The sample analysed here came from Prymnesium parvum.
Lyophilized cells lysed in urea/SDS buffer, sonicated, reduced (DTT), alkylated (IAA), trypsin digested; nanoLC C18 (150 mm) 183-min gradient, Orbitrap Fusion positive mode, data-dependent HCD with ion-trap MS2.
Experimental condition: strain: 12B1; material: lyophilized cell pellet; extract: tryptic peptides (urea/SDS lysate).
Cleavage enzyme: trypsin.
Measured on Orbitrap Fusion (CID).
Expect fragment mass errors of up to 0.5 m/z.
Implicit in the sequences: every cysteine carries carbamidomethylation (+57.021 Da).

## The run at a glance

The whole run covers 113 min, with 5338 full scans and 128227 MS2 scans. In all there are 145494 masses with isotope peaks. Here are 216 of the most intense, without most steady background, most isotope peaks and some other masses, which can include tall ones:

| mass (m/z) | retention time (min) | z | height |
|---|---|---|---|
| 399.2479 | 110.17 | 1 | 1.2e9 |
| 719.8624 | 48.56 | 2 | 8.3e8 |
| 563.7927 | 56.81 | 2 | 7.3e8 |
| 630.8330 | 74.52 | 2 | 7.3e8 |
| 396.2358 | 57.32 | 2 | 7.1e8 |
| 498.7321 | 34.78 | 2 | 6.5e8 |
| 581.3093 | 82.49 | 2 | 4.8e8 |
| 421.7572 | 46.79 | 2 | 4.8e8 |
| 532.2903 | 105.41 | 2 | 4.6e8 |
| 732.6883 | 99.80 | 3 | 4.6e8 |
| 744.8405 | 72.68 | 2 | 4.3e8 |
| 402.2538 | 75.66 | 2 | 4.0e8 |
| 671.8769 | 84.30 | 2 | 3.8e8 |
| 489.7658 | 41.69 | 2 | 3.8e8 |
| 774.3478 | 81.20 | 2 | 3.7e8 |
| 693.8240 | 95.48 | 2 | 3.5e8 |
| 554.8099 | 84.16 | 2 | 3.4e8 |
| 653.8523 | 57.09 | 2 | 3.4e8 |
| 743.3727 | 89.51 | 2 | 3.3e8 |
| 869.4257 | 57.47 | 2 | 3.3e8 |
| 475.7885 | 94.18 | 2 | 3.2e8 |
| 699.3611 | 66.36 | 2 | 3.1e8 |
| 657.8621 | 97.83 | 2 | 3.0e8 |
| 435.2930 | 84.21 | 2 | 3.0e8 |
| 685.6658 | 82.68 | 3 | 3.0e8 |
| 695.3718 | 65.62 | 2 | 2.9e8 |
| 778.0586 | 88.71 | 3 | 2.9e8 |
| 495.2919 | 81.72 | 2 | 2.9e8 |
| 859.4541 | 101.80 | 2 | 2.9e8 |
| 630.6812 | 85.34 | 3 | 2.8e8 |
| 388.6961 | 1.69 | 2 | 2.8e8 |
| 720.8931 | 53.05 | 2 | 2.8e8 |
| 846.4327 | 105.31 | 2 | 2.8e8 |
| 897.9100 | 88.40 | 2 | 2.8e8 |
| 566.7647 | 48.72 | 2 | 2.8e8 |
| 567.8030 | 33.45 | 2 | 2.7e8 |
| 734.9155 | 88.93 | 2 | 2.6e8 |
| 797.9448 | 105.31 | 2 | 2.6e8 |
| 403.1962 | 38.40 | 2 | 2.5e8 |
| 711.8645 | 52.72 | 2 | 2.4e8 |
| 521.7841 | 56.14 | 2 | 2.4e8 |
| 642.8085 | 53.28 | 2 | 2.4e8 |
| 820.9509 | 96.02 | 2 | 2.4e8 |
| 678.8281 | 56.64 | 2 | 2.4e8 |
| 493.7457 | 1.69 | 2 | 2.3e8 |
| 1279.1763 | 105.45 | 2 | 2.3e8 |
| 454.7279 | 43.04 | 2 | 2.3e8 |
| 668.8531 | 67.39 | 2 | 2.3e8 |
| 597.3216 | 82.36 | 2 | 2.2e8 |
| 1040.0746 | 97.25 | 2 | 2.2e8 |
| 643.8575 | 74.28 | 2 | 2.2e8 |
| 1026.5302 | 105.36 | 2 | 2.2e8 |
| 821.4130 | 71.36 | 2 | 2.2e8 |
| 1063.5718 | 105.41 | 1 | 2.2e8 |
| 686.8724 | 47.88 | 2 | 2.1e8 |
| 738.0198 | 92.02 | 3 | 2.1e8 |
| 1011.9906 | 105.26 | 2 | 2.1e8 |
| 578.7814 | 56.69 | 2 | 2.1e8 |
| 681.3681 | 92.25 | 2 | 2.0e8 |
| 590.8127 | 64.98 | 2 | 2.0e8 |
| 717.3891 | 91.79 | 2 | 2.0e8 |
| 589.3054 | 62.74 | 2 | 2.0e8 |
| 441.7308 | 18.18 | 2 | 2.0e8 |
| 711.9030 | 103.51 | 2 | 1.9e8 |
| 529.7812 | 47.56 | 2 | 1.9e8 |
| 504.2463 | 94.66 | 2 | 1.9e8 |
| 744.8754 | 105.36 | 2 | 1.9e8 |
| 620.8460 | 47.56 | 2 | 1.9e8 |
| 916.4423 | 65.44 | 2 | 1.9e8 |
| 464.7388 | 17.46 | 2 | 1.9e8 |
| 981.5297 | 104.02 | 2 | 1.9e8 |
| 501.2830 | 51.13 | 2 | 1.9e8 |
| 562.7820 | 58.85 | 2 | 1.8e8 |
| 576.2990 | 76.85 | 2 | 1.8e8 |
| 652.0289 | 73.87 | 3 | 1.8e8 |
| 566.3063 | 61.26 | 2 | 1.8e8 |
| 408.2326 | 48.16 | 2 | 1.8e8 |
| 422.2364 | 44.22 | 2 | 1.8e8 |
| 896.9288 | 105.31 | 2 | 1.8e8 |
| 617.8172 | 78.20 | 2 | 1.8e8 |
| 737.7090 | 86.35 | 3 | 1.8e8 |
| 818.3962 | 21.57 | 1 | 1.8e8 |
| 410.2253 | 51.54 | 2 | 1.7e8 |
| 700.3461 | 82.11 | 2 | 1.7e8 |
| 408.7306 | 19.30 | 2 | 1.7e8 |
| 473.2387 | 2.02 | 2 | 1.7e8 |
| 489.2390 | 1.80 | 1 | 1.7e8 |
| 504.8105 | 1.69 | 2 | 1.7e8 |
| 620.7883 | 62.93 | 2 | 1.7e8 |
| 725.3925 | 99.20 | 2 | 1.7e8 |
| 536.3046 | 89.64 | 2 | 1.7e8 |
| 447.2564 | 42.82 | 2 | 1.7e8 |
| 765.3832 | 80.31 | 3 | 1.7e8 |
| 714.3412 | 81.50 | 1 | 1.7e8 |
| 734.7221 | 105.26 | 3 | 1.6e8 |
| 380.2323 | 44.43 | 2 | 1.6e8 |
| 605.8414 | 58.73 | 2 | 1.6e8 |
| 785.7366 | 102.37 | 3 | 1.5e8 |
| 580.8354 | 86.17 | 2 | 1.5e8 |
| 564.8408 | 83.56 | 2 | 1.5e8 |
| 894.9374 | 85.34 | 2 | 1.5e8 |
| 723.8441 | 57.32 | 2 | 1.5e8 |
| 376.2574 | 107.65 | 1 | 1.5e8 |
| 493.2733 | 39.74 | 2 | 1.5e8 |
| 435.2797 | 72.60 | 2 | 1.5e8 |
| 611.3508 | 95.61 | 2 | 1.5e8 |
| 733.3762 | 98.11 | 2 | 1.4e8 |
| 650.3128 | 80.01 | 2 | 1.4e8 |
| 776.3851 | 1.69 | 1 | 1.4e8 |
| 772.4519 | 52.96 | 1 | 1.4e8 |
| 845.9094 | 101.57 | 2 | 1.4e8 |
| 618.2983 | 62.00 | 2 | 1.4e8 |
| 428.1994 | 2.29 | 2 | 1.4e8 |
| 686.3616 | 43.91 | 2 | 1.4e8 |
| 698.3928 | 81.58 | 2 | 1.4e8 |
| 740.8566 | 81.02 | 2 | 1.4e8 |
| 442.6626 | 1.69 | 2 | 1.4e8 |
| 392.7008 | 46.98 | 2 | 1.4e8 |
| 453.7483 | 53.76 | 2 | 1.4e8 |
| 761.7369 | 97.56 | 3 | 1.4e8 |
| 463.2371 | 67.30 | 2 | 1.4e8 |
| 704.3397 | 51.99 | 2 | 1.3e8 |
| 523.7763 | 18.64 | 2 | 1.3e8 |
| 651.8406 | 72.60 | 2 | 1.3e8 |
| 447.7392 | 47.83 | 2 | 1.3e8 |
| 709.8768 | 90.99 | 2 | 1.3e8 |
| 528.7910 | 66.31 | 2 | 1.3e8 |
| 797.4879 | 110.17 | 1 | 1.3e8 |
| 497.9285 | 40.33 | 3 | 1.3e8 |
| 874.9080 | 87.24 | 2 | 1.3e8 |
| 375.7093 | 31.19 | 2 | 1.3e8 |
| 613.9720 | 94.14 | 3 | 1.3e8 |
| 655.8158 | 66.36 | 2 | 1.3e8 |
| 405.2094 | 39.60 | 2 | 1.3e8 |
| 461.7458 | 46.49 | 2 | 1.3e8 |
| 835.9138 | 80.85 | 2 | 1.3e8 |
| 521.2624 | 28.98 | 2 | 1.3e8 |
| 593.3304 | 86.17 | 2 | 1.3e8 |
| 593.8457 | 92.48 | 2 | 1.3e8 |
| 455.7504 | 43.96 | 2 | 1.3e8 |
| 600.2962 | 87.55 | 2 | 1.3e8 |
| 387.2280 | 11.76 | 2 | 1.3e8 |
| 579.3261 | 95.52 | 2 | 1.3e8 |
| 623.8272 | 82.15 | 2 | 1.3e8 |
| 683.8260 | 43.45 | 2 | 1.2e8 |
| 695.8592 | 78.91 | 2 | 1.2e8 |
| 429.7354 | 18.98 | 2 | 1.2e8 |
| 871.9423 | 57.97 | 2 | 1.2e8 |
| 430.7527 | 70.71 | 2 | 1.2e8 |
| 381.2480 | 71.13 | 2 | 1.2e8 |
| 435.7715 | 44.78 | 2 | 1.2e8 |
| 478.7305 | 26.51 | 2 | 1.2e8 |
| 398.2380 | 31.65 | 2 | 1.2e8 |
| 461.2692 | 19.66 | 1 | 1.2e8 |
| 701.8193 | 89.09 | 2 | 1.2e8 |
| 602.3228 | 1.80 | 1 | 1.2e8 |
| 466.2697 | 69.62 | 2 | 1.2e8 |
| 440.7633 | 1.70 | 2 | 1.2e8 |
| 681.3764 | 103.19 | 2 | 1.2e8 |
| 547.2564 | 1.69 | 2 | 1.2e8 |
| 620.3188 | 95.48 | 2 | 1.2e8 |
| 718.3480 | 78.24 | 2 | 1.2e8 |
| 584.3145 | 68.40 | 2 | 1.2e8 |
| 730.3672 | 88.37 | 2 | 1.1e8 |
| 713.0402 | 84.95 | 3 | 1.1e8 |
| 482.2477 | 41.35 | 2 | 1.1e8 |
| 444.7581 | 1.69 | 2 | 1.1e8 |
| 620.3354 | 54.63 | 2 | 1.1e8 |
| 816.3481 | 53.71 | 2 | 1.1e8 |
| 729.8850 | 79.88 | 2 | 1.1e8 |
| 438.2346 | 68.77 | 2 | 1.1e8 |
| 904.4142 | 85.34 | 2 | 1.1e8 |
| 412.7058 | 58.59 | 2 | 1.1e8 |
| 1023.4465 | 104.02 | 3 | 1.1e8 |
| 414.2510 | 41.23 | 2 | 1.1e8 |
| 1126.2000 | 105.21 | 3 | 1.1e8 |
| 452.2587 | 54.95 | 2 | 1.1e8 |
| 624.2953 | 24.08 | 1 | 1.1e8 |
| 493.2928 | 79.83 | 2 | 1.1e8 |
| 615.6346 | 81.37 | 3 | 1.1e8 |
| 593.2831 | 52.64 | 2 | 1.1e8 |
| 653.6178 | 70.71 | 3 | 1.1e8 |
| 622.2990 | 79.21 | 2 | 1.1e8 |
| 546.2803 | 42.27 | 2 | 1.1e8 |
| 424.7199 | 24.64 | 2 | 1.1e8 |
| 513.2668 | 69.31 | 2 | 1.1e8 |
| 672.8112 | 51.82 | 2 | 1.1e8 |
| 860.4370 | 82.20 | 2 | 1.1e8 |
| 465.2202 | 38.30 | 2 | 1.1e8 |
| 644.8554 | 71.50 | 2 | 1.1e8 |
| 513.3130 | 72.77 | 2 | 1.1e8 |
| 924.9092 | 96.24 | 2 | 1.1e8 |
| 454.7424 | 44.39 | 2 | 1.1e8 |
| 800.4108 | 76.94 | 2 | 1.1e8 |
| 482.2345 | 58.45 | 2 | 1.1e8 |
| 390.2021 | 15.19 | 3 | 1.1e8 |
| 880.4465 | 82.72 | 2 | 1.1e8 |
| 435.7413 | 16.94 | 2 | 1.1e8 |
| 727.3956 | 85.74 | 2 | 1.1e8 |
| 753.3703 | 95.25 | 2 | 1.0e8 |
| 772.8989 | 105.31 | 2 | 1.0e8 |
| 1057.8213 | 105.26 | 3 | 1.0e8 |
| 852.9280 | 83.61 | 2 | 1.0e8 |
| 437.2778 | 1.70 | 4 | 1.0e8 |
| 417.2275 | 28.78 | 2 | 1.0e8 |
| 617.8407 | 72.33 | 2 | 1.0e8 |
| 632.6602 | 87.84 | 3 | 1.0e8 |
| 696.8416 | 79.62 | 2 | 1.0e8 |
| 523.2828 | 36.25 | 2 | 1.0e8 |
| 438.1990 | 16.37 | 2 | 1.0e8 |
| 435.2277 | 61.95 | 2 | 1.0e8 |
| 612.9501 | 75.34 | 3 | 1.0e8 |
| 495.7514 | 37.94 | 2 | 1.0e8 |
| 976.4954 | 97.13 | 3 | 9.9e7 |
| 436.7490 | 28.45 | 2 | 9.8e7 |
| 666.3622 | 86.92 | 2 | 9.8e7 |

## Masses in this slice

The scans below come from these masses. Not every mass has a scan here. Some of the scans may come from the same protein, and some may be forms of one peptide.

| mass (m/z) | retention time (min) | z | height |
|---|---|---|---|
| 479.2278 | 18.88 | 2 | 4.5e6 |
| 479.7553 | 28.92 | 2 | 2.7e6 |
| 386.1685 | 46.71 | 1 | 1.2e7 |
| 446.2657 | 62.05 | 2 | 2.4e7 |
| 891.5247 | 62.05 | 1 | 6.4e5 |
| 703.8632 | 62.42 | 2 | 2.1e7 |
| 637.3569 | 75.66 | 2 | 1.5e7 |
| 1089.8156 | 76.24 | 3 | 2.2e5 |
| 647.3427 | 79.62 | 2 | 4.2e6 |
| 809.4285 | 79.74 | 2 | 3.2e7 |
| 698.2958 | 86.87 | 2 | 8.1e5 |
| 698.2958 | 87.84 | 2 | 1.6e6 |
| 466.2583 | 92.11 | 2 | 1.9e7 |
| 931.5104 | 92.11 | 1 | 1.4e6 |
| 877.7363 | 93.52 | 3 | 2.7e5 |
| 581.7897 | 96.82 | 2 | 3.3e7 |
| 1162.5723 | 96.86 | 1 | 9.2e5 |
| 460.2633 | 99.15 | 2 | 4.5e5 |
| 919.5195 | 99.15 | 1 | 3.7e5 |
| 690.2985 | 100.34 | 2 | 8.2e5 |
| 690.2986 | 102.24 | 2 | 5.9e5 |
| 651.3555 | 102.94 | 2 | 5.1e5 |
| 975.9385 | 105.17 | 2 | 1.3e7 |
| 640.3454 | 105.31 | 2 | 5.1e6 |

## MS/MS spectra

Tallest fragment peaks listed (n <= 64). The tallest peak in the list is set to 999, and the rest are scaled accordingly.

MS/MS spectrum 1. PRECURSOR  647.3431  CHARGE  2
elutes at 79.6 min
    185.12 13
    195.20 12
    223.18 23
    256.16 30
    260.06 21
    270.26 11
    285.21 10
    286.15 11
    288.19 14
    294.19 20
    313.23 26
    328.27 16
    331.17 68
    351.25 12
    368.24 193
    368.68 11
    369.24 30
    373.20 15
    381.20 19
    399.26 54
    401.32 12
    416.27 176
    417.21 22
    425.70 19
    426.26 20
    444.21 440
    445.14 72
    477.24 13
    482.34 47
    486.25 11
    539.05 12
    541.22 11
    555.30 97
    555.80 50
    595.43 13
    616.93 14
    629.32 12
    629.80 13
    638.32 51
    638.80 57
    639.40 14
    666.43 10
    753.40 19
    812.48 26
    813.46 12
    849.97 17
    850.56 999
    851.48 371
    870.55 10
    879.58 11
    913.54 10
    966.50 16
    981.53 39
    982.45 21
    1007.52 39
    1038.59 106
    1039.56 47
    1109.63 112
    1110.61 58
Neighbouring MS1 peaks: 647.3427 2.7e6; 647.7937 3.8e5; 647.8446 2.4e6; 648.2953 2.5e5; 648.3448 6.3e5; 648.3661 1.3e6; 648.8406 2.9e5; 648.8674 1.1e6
Fragment ions:
482.34 y4
850.56 y8
981.53 y9
1038.59 y10
1109.63 y11
555.30 y11^2
256.16 b3
313.23 b4
444.21 b5
812.48 b9
368.24 y7-H2O^2
416.27 a5
638.32 precursor-H2O^2
445.14 b5 M+1
813.46 b9 M+1
851.48 y8 M+1
982.45 y9 M+1
1039.56 y10 M+1
1110.61 y11 M+1
Peptide candidates:
- ALAGMPSALTYAK - high
From: Uncharacterized protein (AB1Y20_004195, A0AB34J706)

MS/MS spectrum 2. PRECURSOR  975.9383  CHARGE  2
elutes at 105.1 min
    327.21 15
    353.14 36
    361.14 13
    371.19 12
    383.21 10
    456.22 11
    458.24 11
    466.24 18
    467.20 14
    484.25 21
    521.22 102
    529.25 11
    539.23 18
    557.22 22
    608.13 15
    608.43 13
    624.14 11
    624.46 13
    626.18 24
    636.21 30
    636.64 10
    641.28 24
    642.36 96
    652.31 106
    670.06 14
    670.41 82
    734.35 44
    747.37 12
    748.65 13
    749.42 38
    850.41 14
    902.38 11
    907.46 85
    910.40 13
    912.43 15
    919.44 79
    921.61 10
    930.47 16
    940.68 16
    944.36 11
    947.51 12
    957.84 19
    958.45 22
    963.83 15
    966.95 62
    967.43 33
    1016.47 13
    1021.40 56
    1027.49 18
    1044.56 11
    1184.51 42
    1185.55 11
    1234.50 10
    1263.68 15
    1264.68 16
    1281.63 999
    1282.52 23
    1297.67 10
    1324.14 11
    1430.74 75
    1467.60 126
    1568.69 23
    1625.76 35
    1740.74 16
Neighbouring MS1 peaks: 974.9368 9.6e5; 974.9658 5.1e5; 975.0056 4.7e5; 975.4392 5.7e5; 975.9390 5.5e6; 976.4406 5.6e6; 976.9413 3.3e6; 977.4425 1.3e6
Fragment ions:
521.22 y3
636.21 y4
907.46 y7
1021.40 y8
1281.63 y10
641.28 y10^2
1467.60 y11
734.35 y11^2
1568.69 y12
1625.76 y13
919.44 y15^2
484.25 b5
670.41 b6
1430.74 b13
652.31 b6-H2O
642.36 a6
966.95 precursor-H2O^2
1282.52 y10 M+1
Peptide candidates:
- LPDGTWPYNGTLDCWR - high
From: Mitochondrial carrier protein (AB1Y20_003624, A0AB34J5C6)

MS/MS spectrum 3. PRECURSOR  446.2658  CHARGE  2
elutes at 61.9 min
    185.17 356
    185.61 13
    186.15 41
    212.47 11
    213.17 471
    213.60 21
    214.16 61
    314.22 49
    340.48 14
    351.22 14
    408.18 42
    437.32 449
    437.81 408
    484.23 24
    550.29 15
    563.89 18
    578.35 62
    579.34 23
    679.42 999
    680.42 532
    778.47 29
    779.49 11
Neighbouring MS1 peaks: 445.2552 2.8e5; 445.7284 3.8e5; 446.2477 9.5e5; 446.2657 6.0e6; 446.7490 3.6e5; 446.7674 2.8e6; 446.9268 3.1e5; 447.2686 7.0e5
Fragment ions:
351.22 y3
408.18 y4
578.35 y6
679.42 y7
778.47 y8
213.17 b2
314.22 b3
484.23 b5
185.17 a2
437.32 precursor-H2O^2
579.34 y6 M+1
680.42 y7 M+1
779.49 y8 M+1
Peptide candidates:
- IVTGIGGFK - high
From: Mitochondrial carrier protein (AB1Y20_003624, A0AB34J5C6)

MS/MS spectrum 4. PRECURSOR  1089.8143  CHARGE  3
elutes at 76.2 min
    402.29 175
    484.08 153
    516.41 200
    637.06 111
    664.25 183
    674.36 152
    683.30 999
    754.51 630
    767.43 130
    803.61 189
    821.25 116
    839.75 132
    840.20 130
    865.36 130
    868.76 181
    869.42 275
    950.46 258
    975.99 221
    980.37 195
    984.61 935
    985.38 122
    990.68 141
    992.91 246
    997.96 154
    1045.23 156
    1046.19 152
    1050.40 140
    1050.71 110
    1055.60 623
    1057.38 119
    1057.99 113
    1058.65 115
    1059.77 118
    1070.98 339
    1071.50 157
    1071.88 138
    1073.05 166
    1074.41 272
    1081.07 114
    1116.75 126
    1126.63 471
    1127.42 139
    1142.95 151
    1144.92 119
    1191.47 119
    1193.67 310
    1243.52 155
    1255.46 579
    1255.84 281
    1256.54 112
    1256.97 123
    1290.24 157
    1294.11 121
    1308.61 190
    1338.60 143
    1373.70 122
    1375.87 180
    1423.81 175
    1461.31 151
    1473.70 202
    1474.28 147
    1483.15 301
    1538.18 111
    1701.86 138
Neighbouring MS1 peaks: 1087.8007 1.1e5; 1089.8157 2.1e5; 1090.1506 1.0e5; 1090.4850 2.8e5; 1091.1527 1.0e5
Fragment ions:
402.29 y4
683.30 y7
754.51 y8
869.42 y9
984.61 y10
1055.60 y11
1126.63 y12
1255.46 y13
980.37 y20^2
1070.98 y32^3
950.46 b9
1193.67 b12
1308.61 b13
1423.81 b14
1071.50 b21^2
1142.95 b23^2
1483.15 b30^2
997.96 b20-H2O^2
1474.28 b30-H2O^2
1538.18 b32-H2O^2
Peptide candidates:
- GAPEEEHSLTAADDSSSNDVEAADDAPLAVGAR - fairly high
From: Glycoside hydrolase family 5 domain-containing protein (AB1Y20_014107, A0AB34IHK5)

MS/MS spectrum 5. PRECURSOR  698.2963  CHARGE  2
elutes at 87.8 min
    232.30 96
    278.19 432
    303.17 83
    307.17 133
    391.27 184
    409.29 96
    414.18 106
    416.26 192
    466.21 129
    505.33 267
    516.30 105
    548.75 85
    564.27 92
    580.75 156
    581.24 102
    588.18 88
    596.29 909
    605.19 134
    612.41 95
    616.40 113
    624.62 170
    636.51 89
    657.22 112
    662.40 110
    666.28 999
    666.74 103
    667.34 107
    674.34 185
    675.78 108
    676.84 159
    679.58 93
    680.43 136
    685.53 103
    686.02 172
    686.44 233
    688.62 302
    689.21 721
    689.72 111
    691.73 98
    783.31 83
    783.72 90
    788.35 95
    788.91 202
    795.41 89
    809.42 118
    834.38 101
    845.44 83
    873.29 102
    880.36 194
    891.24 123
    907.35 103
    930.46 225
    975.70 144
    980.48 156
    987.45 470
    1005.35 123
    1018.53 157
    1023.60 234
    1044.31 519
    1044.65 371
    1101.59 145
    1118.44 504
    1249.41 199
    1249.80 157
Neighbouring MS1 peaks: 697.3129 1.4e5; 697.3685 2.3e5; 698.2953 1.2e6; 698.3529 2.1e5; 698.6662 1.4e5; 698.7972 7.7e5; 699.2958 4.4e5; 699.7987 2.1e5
Fragment ions:
278.19 y2
391.27 y3
505.33 y4
783.31 y6
930.46 y7
987.45 y8
1044.31 y9
596.29 y10^2
409.29 b4
466.21 b5
891.24 b8
1005.35 b9
1118.44 b10
1249.41 b11
873.29 b8-H2O
689.21 precursor-H2O^2
Peptide candidates:
- FGFGGM(+15.99)M(+15.99)MNIMK - fairly high
- FGFGGM(+15.99)MM(+15.99)NIMK - very low
The doubt is over which residue is modified.
From: Mitochondrial carrier protein (AB1Y20_003624, A0AB34J5C6)

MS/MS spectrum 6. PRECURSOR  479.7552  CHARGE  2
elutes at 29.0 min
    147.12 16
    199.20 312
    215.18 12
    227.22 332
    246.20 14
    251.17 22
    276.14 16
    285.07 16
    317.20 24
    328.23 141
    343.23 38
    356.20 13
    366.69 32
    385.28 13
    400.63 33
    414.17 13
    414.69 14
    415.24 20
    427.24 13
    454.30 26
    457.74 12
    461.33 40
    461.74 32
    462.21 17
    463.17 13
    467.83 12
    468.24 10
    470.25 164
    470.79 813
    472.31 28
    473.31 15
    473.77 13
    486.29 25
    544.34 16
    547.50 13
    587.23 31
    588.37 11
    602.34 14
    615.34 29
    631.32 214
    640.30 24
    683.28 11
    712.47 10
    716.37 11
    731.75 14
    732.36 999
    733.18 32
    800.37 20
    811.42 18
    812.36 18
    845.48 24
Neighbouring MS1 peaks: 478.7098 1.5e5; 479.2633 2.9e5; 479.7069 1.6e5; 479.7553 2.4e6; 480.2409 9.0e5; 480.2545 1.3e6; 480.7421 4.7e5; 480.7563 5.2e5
Fragment ions:
631.32 y5
732.36 y6
366.69 y6^2
845.48 y7
227.22 b2
328.23 b3
199.20 a2
470.79 precursor-H2O^2
733.18 y6 M+1
Peptide candidates:
- IITPEEEK - medium
From: Uncharacterized protein (AB1Y20_004195, A0AB34J706), if the peptide is right

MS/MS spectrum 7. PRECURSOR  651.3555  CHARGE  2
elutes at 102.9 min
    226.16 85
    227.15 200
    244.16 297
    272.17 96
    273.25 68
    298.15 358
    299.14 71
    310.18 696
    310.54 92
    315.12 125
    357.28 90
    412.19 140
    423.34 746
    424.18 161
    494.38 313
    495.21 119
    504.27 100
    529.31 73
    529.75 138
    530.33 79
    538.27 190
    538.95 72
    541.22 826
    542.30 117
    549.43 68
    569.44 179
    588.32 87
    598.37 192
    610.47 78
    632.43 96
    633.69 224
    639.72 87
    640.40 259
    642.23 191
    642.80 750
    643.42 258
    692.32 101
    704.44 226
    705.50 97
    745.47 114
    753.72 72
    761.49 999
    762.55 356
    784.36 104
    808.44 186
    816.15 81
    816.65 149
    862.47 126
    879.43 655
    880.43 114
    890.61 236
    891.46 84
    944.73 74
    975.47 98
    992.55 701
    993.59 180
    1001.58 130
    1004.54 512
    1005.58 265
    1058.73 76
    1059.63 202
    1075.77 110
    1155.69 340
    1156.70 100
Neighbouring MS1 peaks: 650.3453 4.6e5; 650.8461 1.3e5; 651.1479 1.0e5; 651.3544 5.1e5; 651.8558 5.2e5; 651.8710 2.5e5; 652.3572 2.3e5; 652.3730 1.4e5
Fragment ions:
310.18 y2
423.34 y3
494.38 y4
704.44 y6
761.49 y7
890.61 y8
1004.54 y9
538.27 y10^2
227.15 b2
298.15 b3
412.19 b4
541.22 b5
598.37 b6
808.44 b8
879.43 b9
992.55 b10
1155.69 b11
529.31 y10-H2O^2
862.47 b9-NH3
975.47 b10-NH3
642.80 precursor-H2O^2
424.18 y3 M+1
495.21 y4 M+1
542.30 b5 M+1
705.50 y6 M+1
762.55 y7 M+1
880.43 b9 M+1
891.46 y8 M+1
993.59 b10 M+1
1005.58 y9 M+1
1156.70 b11 M+1
Peptide candidates:
- (+27.99)-VVANEGPLALYK - fairly high
From: Mitochondrial carrier protein (AB1Y20_003624, A0AB34J5C6)

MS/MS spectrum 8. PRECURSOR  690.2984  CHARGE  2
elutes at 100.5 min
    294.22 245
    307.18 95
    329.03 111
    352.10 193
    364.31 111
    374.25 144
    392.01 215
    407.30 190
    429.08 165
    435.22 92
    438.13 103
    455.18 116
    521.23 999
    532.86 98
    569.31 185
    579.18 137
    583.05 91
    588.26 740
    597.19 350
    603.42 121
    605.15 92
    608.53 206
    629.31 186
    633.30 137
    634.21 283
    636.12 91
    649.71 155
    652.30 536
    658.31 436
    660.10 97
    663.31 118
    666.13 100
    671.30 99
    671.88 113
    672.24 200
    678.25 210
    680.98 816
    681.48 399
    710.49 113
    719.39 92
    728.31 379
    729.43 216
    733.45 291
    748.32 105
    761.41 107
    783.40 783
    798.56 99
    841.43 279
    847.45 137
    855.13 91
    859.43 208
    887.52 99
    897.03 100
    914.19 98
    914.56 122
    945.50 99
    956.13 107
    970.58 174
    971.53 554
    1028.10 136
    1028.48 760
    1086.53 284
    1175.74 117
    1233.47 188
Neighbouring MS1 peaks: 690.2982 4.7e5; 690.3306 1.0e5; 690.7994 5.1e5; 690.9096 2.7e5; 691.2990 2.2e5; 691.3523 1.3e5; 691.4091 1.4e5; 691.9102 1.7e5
Relative to scan 5, this peptide measures about 16.00 Da lighter. Recurring here: that scan's y6. Shifted by that mass, divided by the ion's charge: that scan's b11 to 1233.47, y7 to 914.56, y8 to 971.53, y9 to 1028.48, y10^2 to 588.26.
Fragment ions:
294.22 y2
407.30 y3
521.23 y4
652.30 y5
783.40 y6
914.56 y7
971.53 y8
1028.48 y9
588.26 y10^2
352.10 b3
597.19 b6
728.31 b7
859.43 b8
1086.53 b10
1233.47 b11
579.18 b6-H2O
841.43 b8-H2O
569.31 a6
680.98 precursor-H2O^2
729.43 b7 M+1
Peptide candidates:
- FGFGGMMMNIM(+15.99)K - high
From: Mitochondrial carrier protein (AB1Y20_003624, A0AB34J5C6)

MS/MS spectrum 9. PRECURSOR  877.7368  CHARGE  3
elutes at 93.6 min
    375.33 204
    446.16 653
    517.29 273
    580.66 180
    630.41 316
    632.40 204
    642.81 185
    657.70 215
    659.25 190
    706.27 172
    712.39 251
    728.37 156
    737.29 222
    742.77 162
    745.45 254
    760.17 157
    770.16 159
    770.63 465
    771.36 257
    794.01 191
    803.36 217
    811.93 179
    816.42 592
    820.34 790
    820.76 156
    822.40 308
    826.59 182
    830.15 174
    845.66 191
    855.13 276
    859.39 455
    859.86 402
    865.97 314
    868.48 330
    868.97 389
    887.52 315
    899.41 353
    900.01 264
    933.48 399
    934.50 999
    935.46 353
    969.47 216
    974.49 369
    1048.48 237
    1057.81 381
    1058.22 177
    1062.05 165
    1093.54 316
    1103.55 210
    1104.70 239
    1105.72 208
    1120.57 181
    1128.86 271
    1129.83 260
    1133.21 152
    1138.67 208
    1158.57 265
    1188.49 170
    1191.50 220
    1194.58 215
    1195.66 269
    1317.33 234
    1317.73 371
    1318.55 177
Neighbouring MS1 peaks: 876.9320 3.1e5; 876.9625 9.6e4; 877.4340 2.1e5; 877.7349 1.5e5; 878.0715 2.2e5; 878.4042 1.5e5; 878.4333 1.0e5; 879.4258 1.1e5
Fragment ions:
375.33 y3
446.16 y4
517.29 y5
630.41 y6
745.45 y7
816.42 y8
887.52 y9
974.49 y10
657.70 y14^2
1188.49 b10
794.01 b14^2
1057.81 b20^2
1093.54 b21^2
728.37 y7-NH3
820.34 b15-H2O^2
899.41 b17-H2O^2
Peptide candidates:
- IGITNNCDWNEPATASAADIAAAER - fairly high
From: beta-glucosidase (AB1Y20_000073, A0AB34K3L4)

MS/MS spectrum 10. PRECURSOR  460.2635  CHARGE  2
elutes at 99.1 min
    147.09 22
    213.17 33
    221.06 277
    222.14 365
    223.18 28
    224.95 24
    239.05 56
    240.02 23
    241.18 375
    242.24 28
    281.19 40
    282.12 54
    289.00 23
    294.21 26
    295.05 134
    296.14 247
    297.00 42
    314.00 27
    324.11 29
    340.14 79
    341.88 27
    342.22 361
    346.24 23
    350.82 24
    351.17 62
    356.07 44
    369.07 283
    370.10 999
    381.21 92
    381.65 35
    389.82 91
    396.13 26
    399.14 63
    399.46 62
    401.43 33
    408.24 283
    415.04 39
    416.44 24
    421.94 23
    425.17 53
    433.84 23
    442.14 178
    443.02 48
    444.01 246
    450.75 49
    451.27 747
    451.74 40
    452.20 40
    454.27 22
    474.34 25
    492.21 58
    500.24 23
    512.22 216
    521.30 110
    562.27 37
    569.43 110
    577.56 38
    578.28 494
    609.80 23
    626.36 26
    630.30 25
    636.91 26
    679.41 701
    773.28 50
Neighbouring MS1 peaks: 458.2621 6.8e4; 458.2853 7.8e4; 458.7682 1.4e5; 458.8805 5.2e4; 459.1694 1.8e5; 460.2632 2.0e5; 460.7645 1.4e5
Compared with scan 3, the neutral mass is about 28.00 Da heavier. The peaks in common include scan 3's y3, y4, y6 and y7. Moved by the same mass: that scan's b2 to 241.18, b3 to 342.22, b5 to 512.22.
Fragment ions:
147.09 y1
294.21 y2
351.17 y3
408.24 y4
521.30 y5
578.28 y6
679.41 y7
389.82 y8^2
241.18 b2
342.22 b3
399.14 b4
512.22 b5
569.43 b6
626.36 b7
324.11 b3-H2O
381.21 b4-H2O
213.17 a2
451.27 precursor-H2O^2
Peptide candidates:
- (+27.99)-IVTGIGGFK - fairly high
From: Mitochondrial carrier protein (AB1Y20_003624, A0AB34J5C6)

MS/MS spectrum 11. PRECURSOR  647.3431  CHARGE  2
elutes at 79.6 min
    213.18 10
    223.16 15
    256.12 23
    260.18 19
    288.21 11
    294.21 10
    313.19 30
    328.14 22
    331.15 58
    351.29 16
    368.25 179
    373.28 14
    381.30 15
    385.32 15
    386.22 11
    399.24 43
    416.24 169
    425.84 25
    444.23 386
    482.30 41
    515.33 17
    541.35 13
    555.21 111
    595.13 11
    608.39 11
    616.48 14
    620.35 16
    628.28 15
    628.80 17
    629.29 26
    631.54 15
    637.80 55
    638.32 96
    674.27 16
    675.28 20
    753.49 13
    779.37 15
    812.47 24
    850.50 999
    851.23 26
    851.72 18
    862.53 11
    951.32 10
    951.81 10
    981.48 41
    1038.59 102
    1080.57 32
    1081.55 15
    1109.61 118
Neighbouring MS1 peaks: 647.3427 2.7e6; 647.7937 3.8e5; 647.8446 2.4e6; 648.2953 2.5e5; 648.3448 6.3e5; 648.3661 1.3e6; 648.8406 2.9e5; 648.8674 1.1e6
Same precursor as scan 1 and at about the same time. Shared peaks include scan 1's b5, b9, y4, y8, y9, y10, y11 and y11^2.
Fragment ions:
482.30 y4
850.50 y8
425.84 y8^2
981.48 y9
1038.59 y10
1109.61 y11
555.21 y11^2
256.12 b3
313.19 b4
444.23 b5
541.35 b6
812.47 b9
368.25 y7-H2O^2
416.24 a5
638.32 precursor-H2O^2
Peptide candidates:
- ALAGMPSALTYAK - high
From: Uncharacterized protein (AB1Y20_004195, A0AB34J706)

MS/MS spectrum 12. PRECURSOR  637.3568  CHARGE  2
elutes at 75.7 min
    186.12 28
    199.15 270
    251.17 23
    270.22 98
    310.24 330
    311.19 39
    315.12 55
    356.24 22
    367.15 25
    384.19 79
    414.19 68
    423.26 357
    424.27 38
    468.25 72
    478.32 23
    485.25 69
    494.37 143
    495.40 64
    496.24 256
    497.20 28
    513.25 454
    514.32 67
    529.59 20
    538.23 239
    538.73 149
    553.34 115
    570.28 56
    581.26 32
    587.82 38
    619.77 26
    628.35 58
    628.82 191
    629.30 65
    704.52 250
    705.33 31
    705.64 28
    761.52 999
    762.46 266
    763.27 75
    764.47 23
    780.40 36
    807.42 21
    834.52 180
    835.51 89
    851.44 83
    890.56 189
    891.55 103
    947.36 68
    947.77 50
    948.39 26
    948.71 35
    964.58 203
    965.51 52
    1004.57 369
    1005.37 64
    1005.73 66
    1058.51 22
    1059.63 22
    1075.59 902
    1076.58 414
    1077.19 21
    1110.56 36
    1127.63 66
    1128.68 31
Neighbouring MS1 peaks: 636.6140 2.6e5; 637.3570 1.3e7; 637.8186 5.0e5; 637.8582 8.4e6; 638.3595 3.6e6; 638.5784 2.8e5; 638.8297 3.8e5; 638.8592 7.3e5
Compared with scan 7, the neutral mass is about 28.00 Da lighter. Shared peaks include scan 7's y2, y3, y4, y6, y7, y8, y9 and y10^2. Moved by the same mass: that scan's b2 to 199.15, b3 to 270.22, b4 to 384.19, b5 to 513.25, b6 to 570.28.
Fragment ions:
310.24 y2
423.26 y3
494.37 y4
704.52 y6
761.52 y7
890.56 y8
1004.57 y9
1075.59 y10
538.23 y10^2
587.82 y11^2
199.15 b2
270.22 b3
384.19 b4
513.25 b5
570.28 b6
780.40 b8
851.44 b9
964.58 b10
1127.63 b11
1058.51 y10-NH3
367.15 b4-NH3
496.24 b5-NH3
553.34 b6-NH3
834.52 b9-NH3
1110.56 b11-NH3
356.24 a4
485.25 a5
628.35 precursor-H2O^2
424.27 y3 M+1
497.20 b5-NH3 M+1
514.32 b5 M+1
705.33 y6 M+1
835.51 b9-NH3 M+1
891.55 y8 M+1
965.51 b10 M+1
1005.37 y9 M+1
1076.58 y10 M+1
1128.68 b11 M+1
Peptide candidates:
- VVANEGPLALYK - high
From: Mitochondrial carrier protein (AB1Y20_003624, A0AB34J5C6)

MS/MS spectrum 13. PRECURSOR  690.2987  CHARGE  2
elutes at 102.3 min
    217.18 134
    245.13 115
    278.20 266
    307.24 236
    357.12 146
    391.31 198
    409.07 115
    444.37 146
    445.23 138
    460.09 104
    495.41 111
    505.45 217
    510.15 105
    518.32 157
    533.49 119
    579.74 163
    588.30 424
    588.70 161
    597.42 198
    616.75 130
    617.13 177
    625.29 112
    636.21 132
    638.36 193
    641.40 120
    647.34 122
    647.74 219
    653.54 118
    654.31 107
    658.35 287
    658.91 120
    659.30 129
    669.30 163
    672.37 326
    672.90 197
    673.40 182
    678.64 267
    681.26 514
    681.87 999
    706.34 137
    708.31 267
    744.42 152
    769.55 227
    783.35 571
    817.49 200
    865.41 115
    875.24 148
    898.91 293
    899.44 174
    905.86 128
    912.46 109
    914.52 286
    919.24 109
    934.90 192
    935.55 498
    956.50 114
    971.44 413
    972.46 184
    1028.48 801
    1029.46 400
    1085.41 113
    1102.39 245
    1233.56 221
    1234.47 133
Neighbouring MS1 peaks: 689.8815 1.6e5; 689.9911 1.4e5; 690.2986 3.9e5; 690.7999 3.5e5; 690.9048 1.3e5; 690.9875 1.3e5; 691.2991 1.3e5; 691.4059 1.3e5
The same precursor as scan 8, but 2 min later. A modification may sit on another residue here, which would move the fragments between the two sites. The peaks in common include scan 8's b6, b11, y6, y7, y8, y9 and y10^2.
Fragment ions:
278.20 y2
391.31 y3
505.45 y4
783.35 y6
914.52 y7
971.44 y8
1028.48 y9
588.30 y10^2
597.42 b6
744.42 b7
875.24 b8
1102.39 b10
1233.56 b11
1085.41 b10-NH3
681.26 precursor-H2O^2
972.46 y8 M+1
1029.46 y9 M+1
1234.47 b11 M+1
Peptide candidates:
- FGFGGMM(+15.99)MNIMK - fairly high
From: Mitochondrial carrier protein (AB1Y20_003624, A0AB34J5C6)

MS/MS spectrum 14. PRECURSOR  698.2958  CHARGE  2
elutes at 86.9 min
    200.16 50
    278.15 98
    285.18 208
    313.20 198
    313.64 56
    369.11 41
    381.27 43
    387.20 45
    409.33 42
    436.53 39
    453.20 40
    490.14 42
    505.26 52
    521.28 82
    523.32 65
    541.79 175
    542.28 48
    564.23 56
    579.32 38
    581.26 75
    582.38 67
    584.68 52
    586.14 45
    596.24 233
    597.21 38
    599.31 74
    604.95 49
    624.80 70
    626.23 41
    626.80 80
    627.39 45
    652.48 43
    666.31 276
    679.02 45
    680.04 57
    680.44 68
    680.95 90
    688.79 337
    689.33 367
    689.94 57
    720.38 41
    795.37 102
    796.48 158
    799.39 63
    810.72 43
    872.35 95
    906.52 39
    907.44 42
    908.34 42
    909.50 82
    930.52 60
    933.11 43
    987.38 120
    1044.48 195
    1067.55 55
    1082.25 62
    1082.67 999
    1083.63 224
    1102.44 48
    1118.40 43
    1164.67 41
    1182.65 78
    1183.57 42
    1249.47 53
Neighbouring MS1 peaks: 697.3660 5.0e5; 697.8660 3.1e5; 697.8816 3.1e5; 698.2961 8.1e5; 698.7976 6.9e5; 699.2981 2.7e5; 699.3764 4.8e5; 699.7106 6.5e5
The same precursor as scan 5. A modification may sit on another residue here, which would move the fragments between the two sites. Shared peaks include scan 5's b10, b11, y2, y4, y7, y8, y9 and y10^2.
Fragment ions:
278.15 y2
505.26 y4
652.48 y5
799.39 y6
930.52 y7
987.38 y8
1044.48 y9
596.24 y10^2
624.80 y11^2
409.33 b4
1118.40 b10
1249.47 b11
579.32 b6-H2O
381.27 a4
689.33 precursor-H2O^2
Peptide candidates:
- FGFGGMM(+15.99)M(+15.99)NIMK - medium
- FGFGGMM(+15.99)MNIM(+15.99)K - very low
The doubt is over which residue is modified.
From: Mitochondrial carrier protein (AB1Y20_003624, A0AB34J5C6)

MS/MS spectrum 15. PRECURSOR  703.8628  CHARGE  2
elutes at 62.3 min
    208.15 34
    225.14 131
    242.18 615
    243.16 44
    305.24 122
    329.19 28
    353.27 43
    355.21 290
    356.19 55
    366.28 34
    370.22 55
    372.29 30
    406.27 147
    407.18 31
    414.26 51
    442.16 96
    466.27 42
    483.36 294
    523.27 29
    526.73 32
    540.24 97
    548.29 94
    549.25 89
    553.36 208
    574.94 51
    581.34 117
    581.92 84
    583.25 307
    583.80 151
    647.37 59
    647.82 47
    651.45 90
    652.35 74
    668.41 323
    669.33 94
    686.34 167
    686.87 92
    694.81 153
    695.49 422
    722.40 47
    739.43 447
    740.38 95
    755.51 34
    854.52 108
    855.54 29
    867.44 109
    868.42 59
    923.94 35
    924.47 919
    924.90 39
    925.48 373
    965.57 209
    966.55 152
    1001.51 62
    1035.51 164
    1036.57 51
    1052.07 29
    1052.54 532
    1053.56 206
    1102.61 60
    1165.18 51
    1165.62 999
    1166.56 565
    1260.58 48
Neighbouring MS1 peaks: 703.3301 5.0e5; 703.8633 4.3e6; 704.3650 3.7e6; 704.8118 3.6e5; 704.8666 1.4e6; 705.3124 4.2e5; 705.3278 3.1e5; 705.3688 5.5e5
Fragment ions:
305.24 y3
406.27 y4
553.36 y5
739.43 y7
370.22 y7^2
867.44 y8
924.47 y9
1052.54 y10
526.73 y10^2
1165.62 y11
583.25 y11^2
647.37 y12^2
242.18 b2
355.21 b3
483.36 b4
540.24 b5
854.52 b8
1001.51 b9
1102.61 b10
1260.58 b12
1035.51 y10-NH3
225.14 b2-NH3
466.27 b4-NH3
523.27 b5-NH3
668.41 y6 or b6
694.81 precursor-H2O^2
356.19 b3 M+1
407.18 y4 M+1
740.38 y7 M+1
855.54 b8 M+1
868.42 y8 M+1
1036.57 y10-NH3 M+1
1053.56 y10 M+1
1166.56 y11 M+1
Peptide candidates:
- LQLQGQADFTGTK - high
From: Mitochondrial carrier protein (AB1Y20_003624, A0AB34J5C6)

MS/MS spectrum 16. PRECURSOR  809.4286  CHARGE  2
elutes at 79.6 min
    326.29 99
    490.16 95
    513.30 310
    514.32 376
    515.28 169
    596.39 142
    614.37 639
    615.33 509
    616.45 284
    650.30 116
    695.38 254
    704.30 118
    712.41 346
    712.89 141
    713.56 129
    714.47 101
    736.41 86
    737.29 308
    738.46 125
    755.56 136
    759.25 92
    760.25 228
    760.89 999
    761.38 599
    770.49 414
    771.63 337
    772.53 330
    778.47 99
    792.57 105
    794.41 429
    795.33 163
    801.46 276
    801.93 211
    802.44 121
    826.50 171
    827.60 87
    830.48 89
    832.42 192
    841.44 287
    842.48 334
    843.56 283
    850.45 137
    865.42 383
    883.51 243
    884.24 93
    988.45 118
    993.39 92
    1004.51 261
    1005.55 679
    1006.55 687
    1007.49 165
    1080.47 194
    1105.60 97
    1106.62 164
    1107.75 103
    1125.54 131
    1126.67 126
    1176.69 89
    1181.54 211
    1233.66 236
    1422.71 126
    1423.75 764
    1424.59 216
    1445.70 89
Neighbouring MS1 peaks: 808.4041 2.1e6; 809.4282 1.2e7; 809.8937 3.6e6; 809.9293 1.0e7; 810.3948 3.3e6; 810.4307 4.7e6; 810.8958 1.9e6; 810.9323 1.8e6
Fragment ions:
513.30 y5
770.49 y8
841.44 y9
1105.60 b12
695.38 y7-H2O
830.48 b9-H2O
596.39 y6-H2O or b7-H2O
614.37 y6 or b7
1004.51 y10 or b11
Peptide candidates:
- TEGVGGLYAGVTPAVAR - fairly high
From: Mitochondrial carrier protein (AB1Y20_003624, A0AB34J5C6)

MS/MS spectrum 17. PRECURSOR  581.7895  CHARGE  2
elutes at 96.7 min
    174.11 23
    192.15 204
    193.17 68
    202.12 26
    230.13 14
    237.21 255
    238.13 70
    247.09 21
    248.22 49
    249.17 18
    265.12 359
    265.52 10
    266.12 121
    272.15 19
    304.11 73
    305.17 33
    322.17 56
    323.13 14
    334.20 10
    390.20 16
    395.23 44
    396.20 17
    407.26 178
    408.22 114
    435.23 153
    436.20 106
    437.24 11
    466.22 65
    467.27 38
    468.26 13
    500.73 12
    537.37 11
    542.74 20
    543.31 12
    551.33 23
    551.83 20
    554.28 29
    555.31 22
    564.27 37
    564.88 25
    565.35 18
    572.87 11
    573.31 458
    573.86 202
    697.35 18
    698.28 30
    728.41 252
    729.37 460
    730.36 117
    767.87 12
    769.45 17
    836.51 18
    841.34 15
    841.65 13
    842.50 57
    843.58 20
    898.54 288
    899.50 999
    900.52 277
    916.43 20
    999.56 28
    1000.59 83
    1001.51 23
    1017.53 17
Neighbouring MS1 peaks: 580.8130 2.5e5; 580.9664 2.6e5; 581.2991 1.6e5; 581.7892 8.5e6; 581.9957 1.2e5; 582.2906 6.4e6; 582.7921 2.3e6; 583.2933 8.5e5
Fragment ions:
248.22 y2
395.23 y3
466.22 y4
728.41 y6
898.54 y8
999.56 y9
265.12 b2
322.17 b3
435.23 b4
697.35 b6
247.09 b2-H2O
304.11 b3-H2O
237.21 a2
407.26 a4
554.28 a5
396.20 y3 M+1
Peptide candidates:
- YTGLFDAFTK - high
From: Mitochondrial carrier protein (AB1Y20_003624, A0AB34J5C6)

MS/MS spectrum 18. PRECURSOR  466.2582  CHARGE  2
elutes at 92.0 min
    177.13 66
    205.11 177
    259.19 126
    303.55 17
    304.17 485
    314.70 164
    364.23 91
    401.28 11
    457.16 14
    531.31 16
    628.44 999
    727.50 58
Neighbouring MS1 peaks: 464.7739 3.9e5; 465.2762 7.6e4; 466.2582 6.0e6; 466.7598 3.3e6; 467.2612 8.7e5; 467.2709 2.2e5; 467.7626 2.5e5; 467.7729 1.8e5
Fragment ions:
531.31 y4
628.44 y5
314.70 y5^2
727.50 y6
364.23 y6^2
205.11 b2
304.17 b3
401.28 b4
177.13 a2
Peptide candidates:
- GFVPGWLR - fairly high
From: Mitochondrial carrier protein (AB1Y20_003624, A0AB34J5C6)

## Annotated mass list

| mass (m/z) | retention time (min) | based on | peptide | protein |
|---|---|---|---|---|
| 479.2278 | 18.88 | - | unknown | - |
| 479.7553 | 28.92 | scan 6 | IITPEEEK (uncertain) | Uncharacterized protein (A0AB34J706), if the peptide is right |
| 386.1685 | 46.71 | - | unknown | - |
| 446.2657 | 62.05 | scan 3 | IVTGIGGFK | Mitochondrial carrier protein (A0AB34J5C6) |
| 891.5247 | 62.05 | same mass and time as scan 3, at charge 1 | IVTGIGGFK | Mitochondrial carrier protein (A0AB34J5C6) |
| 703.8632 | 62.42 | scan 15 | LQLQGQADFTGTK | Mitochondrial carrier protein (A0AB34J5C6) |
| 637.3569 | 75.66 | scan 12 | VVANEGPLALYK | Mitochondrial carrier protein (A0AB34J5C6) |
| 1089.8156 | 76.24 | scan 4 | GAPEEEHSLTAADDSSSNDVEAADDAPLAVGAR | Glycoside hydrolase family 5 domain-containing protein (A0AB34IHK5) |
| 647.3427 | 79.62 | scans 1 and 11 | ALAGMPSALTYAK | Uncharacterized protein (A0AB34J706) |
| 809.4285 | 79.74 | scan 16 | TEGVGGLYAGVTPAVAR | Mitochondrial carrier protein (A0AB34J5C6) |
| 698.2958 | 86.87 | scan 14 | FGFGGMM(+15.99)M(+15.99)NIMK (site uncertain) | Mitochondrial carrier protein (A0AB34J5C6) |
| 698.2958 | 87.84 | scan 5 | FGFGGM(+15.99)M(+15.99)MNIMK (site uncertain) | Mitochondrial carrier protein (A0AB34J5C6) |
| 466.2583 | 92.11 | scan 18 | GFVPGWLR | Mitochondrial carrier protein (A0AB34J5C6) |
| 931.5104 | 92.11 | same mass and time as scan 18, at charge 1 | GFVPGWLR | Mitochondrial carrier protein (A0AB34J5C6) |
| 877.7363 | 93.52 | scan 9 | IGITNNCDWNEPATASAADIAAAER | beta-glucosidase (A0AB34K3L4) |
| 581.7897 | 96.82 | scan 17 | YTGLFDAFTK | Mitochondrial carrier protein (A0AB34J5C6) |
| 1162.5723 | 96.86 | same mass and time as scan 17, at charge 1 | YTGLFDAFTK | Mitochondrial carrier protein (A0AB34J5C6) |
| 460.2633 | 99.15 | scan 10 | (+27.99)-IVTGIGGFK | Mitochondrial carrier protein (A0AB34J5C6) |
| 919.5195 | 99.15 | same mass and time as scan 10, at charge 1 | (+27.99)-IVTGIGGFK | Mitochondrial carrier protein (A0AB34J5C6) |
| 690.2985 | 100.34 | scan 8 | FGFGGMMMNIM(+15.99)K | Mitochondrial carrier protein (A0AB34J5C6) |
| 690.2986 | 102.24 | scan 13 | FGFGGMM(+15.99)MNIMK | Mitochondrial carrier protein (A0AB34J5C6) |
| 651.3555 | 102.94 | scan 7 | (+27.99)-VVANEGPLALYK | Mitochondrial carrier protein (A0AB34J5C6) |
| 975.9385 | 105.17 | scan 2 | LPDGTWPYNGTLDCWR | Mitochondrial carrier protein (A0AB34J5C6) |
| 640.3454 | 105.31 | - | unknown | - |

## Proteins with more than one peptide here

- Scans 2, 3, 5, 7, 8, 10, 12, 13, 14, 15, 16, 17 and 18: 8 peptides of Mitochondrial carrier protein (AB1Y20_003624, A0AB34J5C6). These scans cover residues 74-115, 190-199, 280-295, 297-316 and 333-341 of its 341 residues.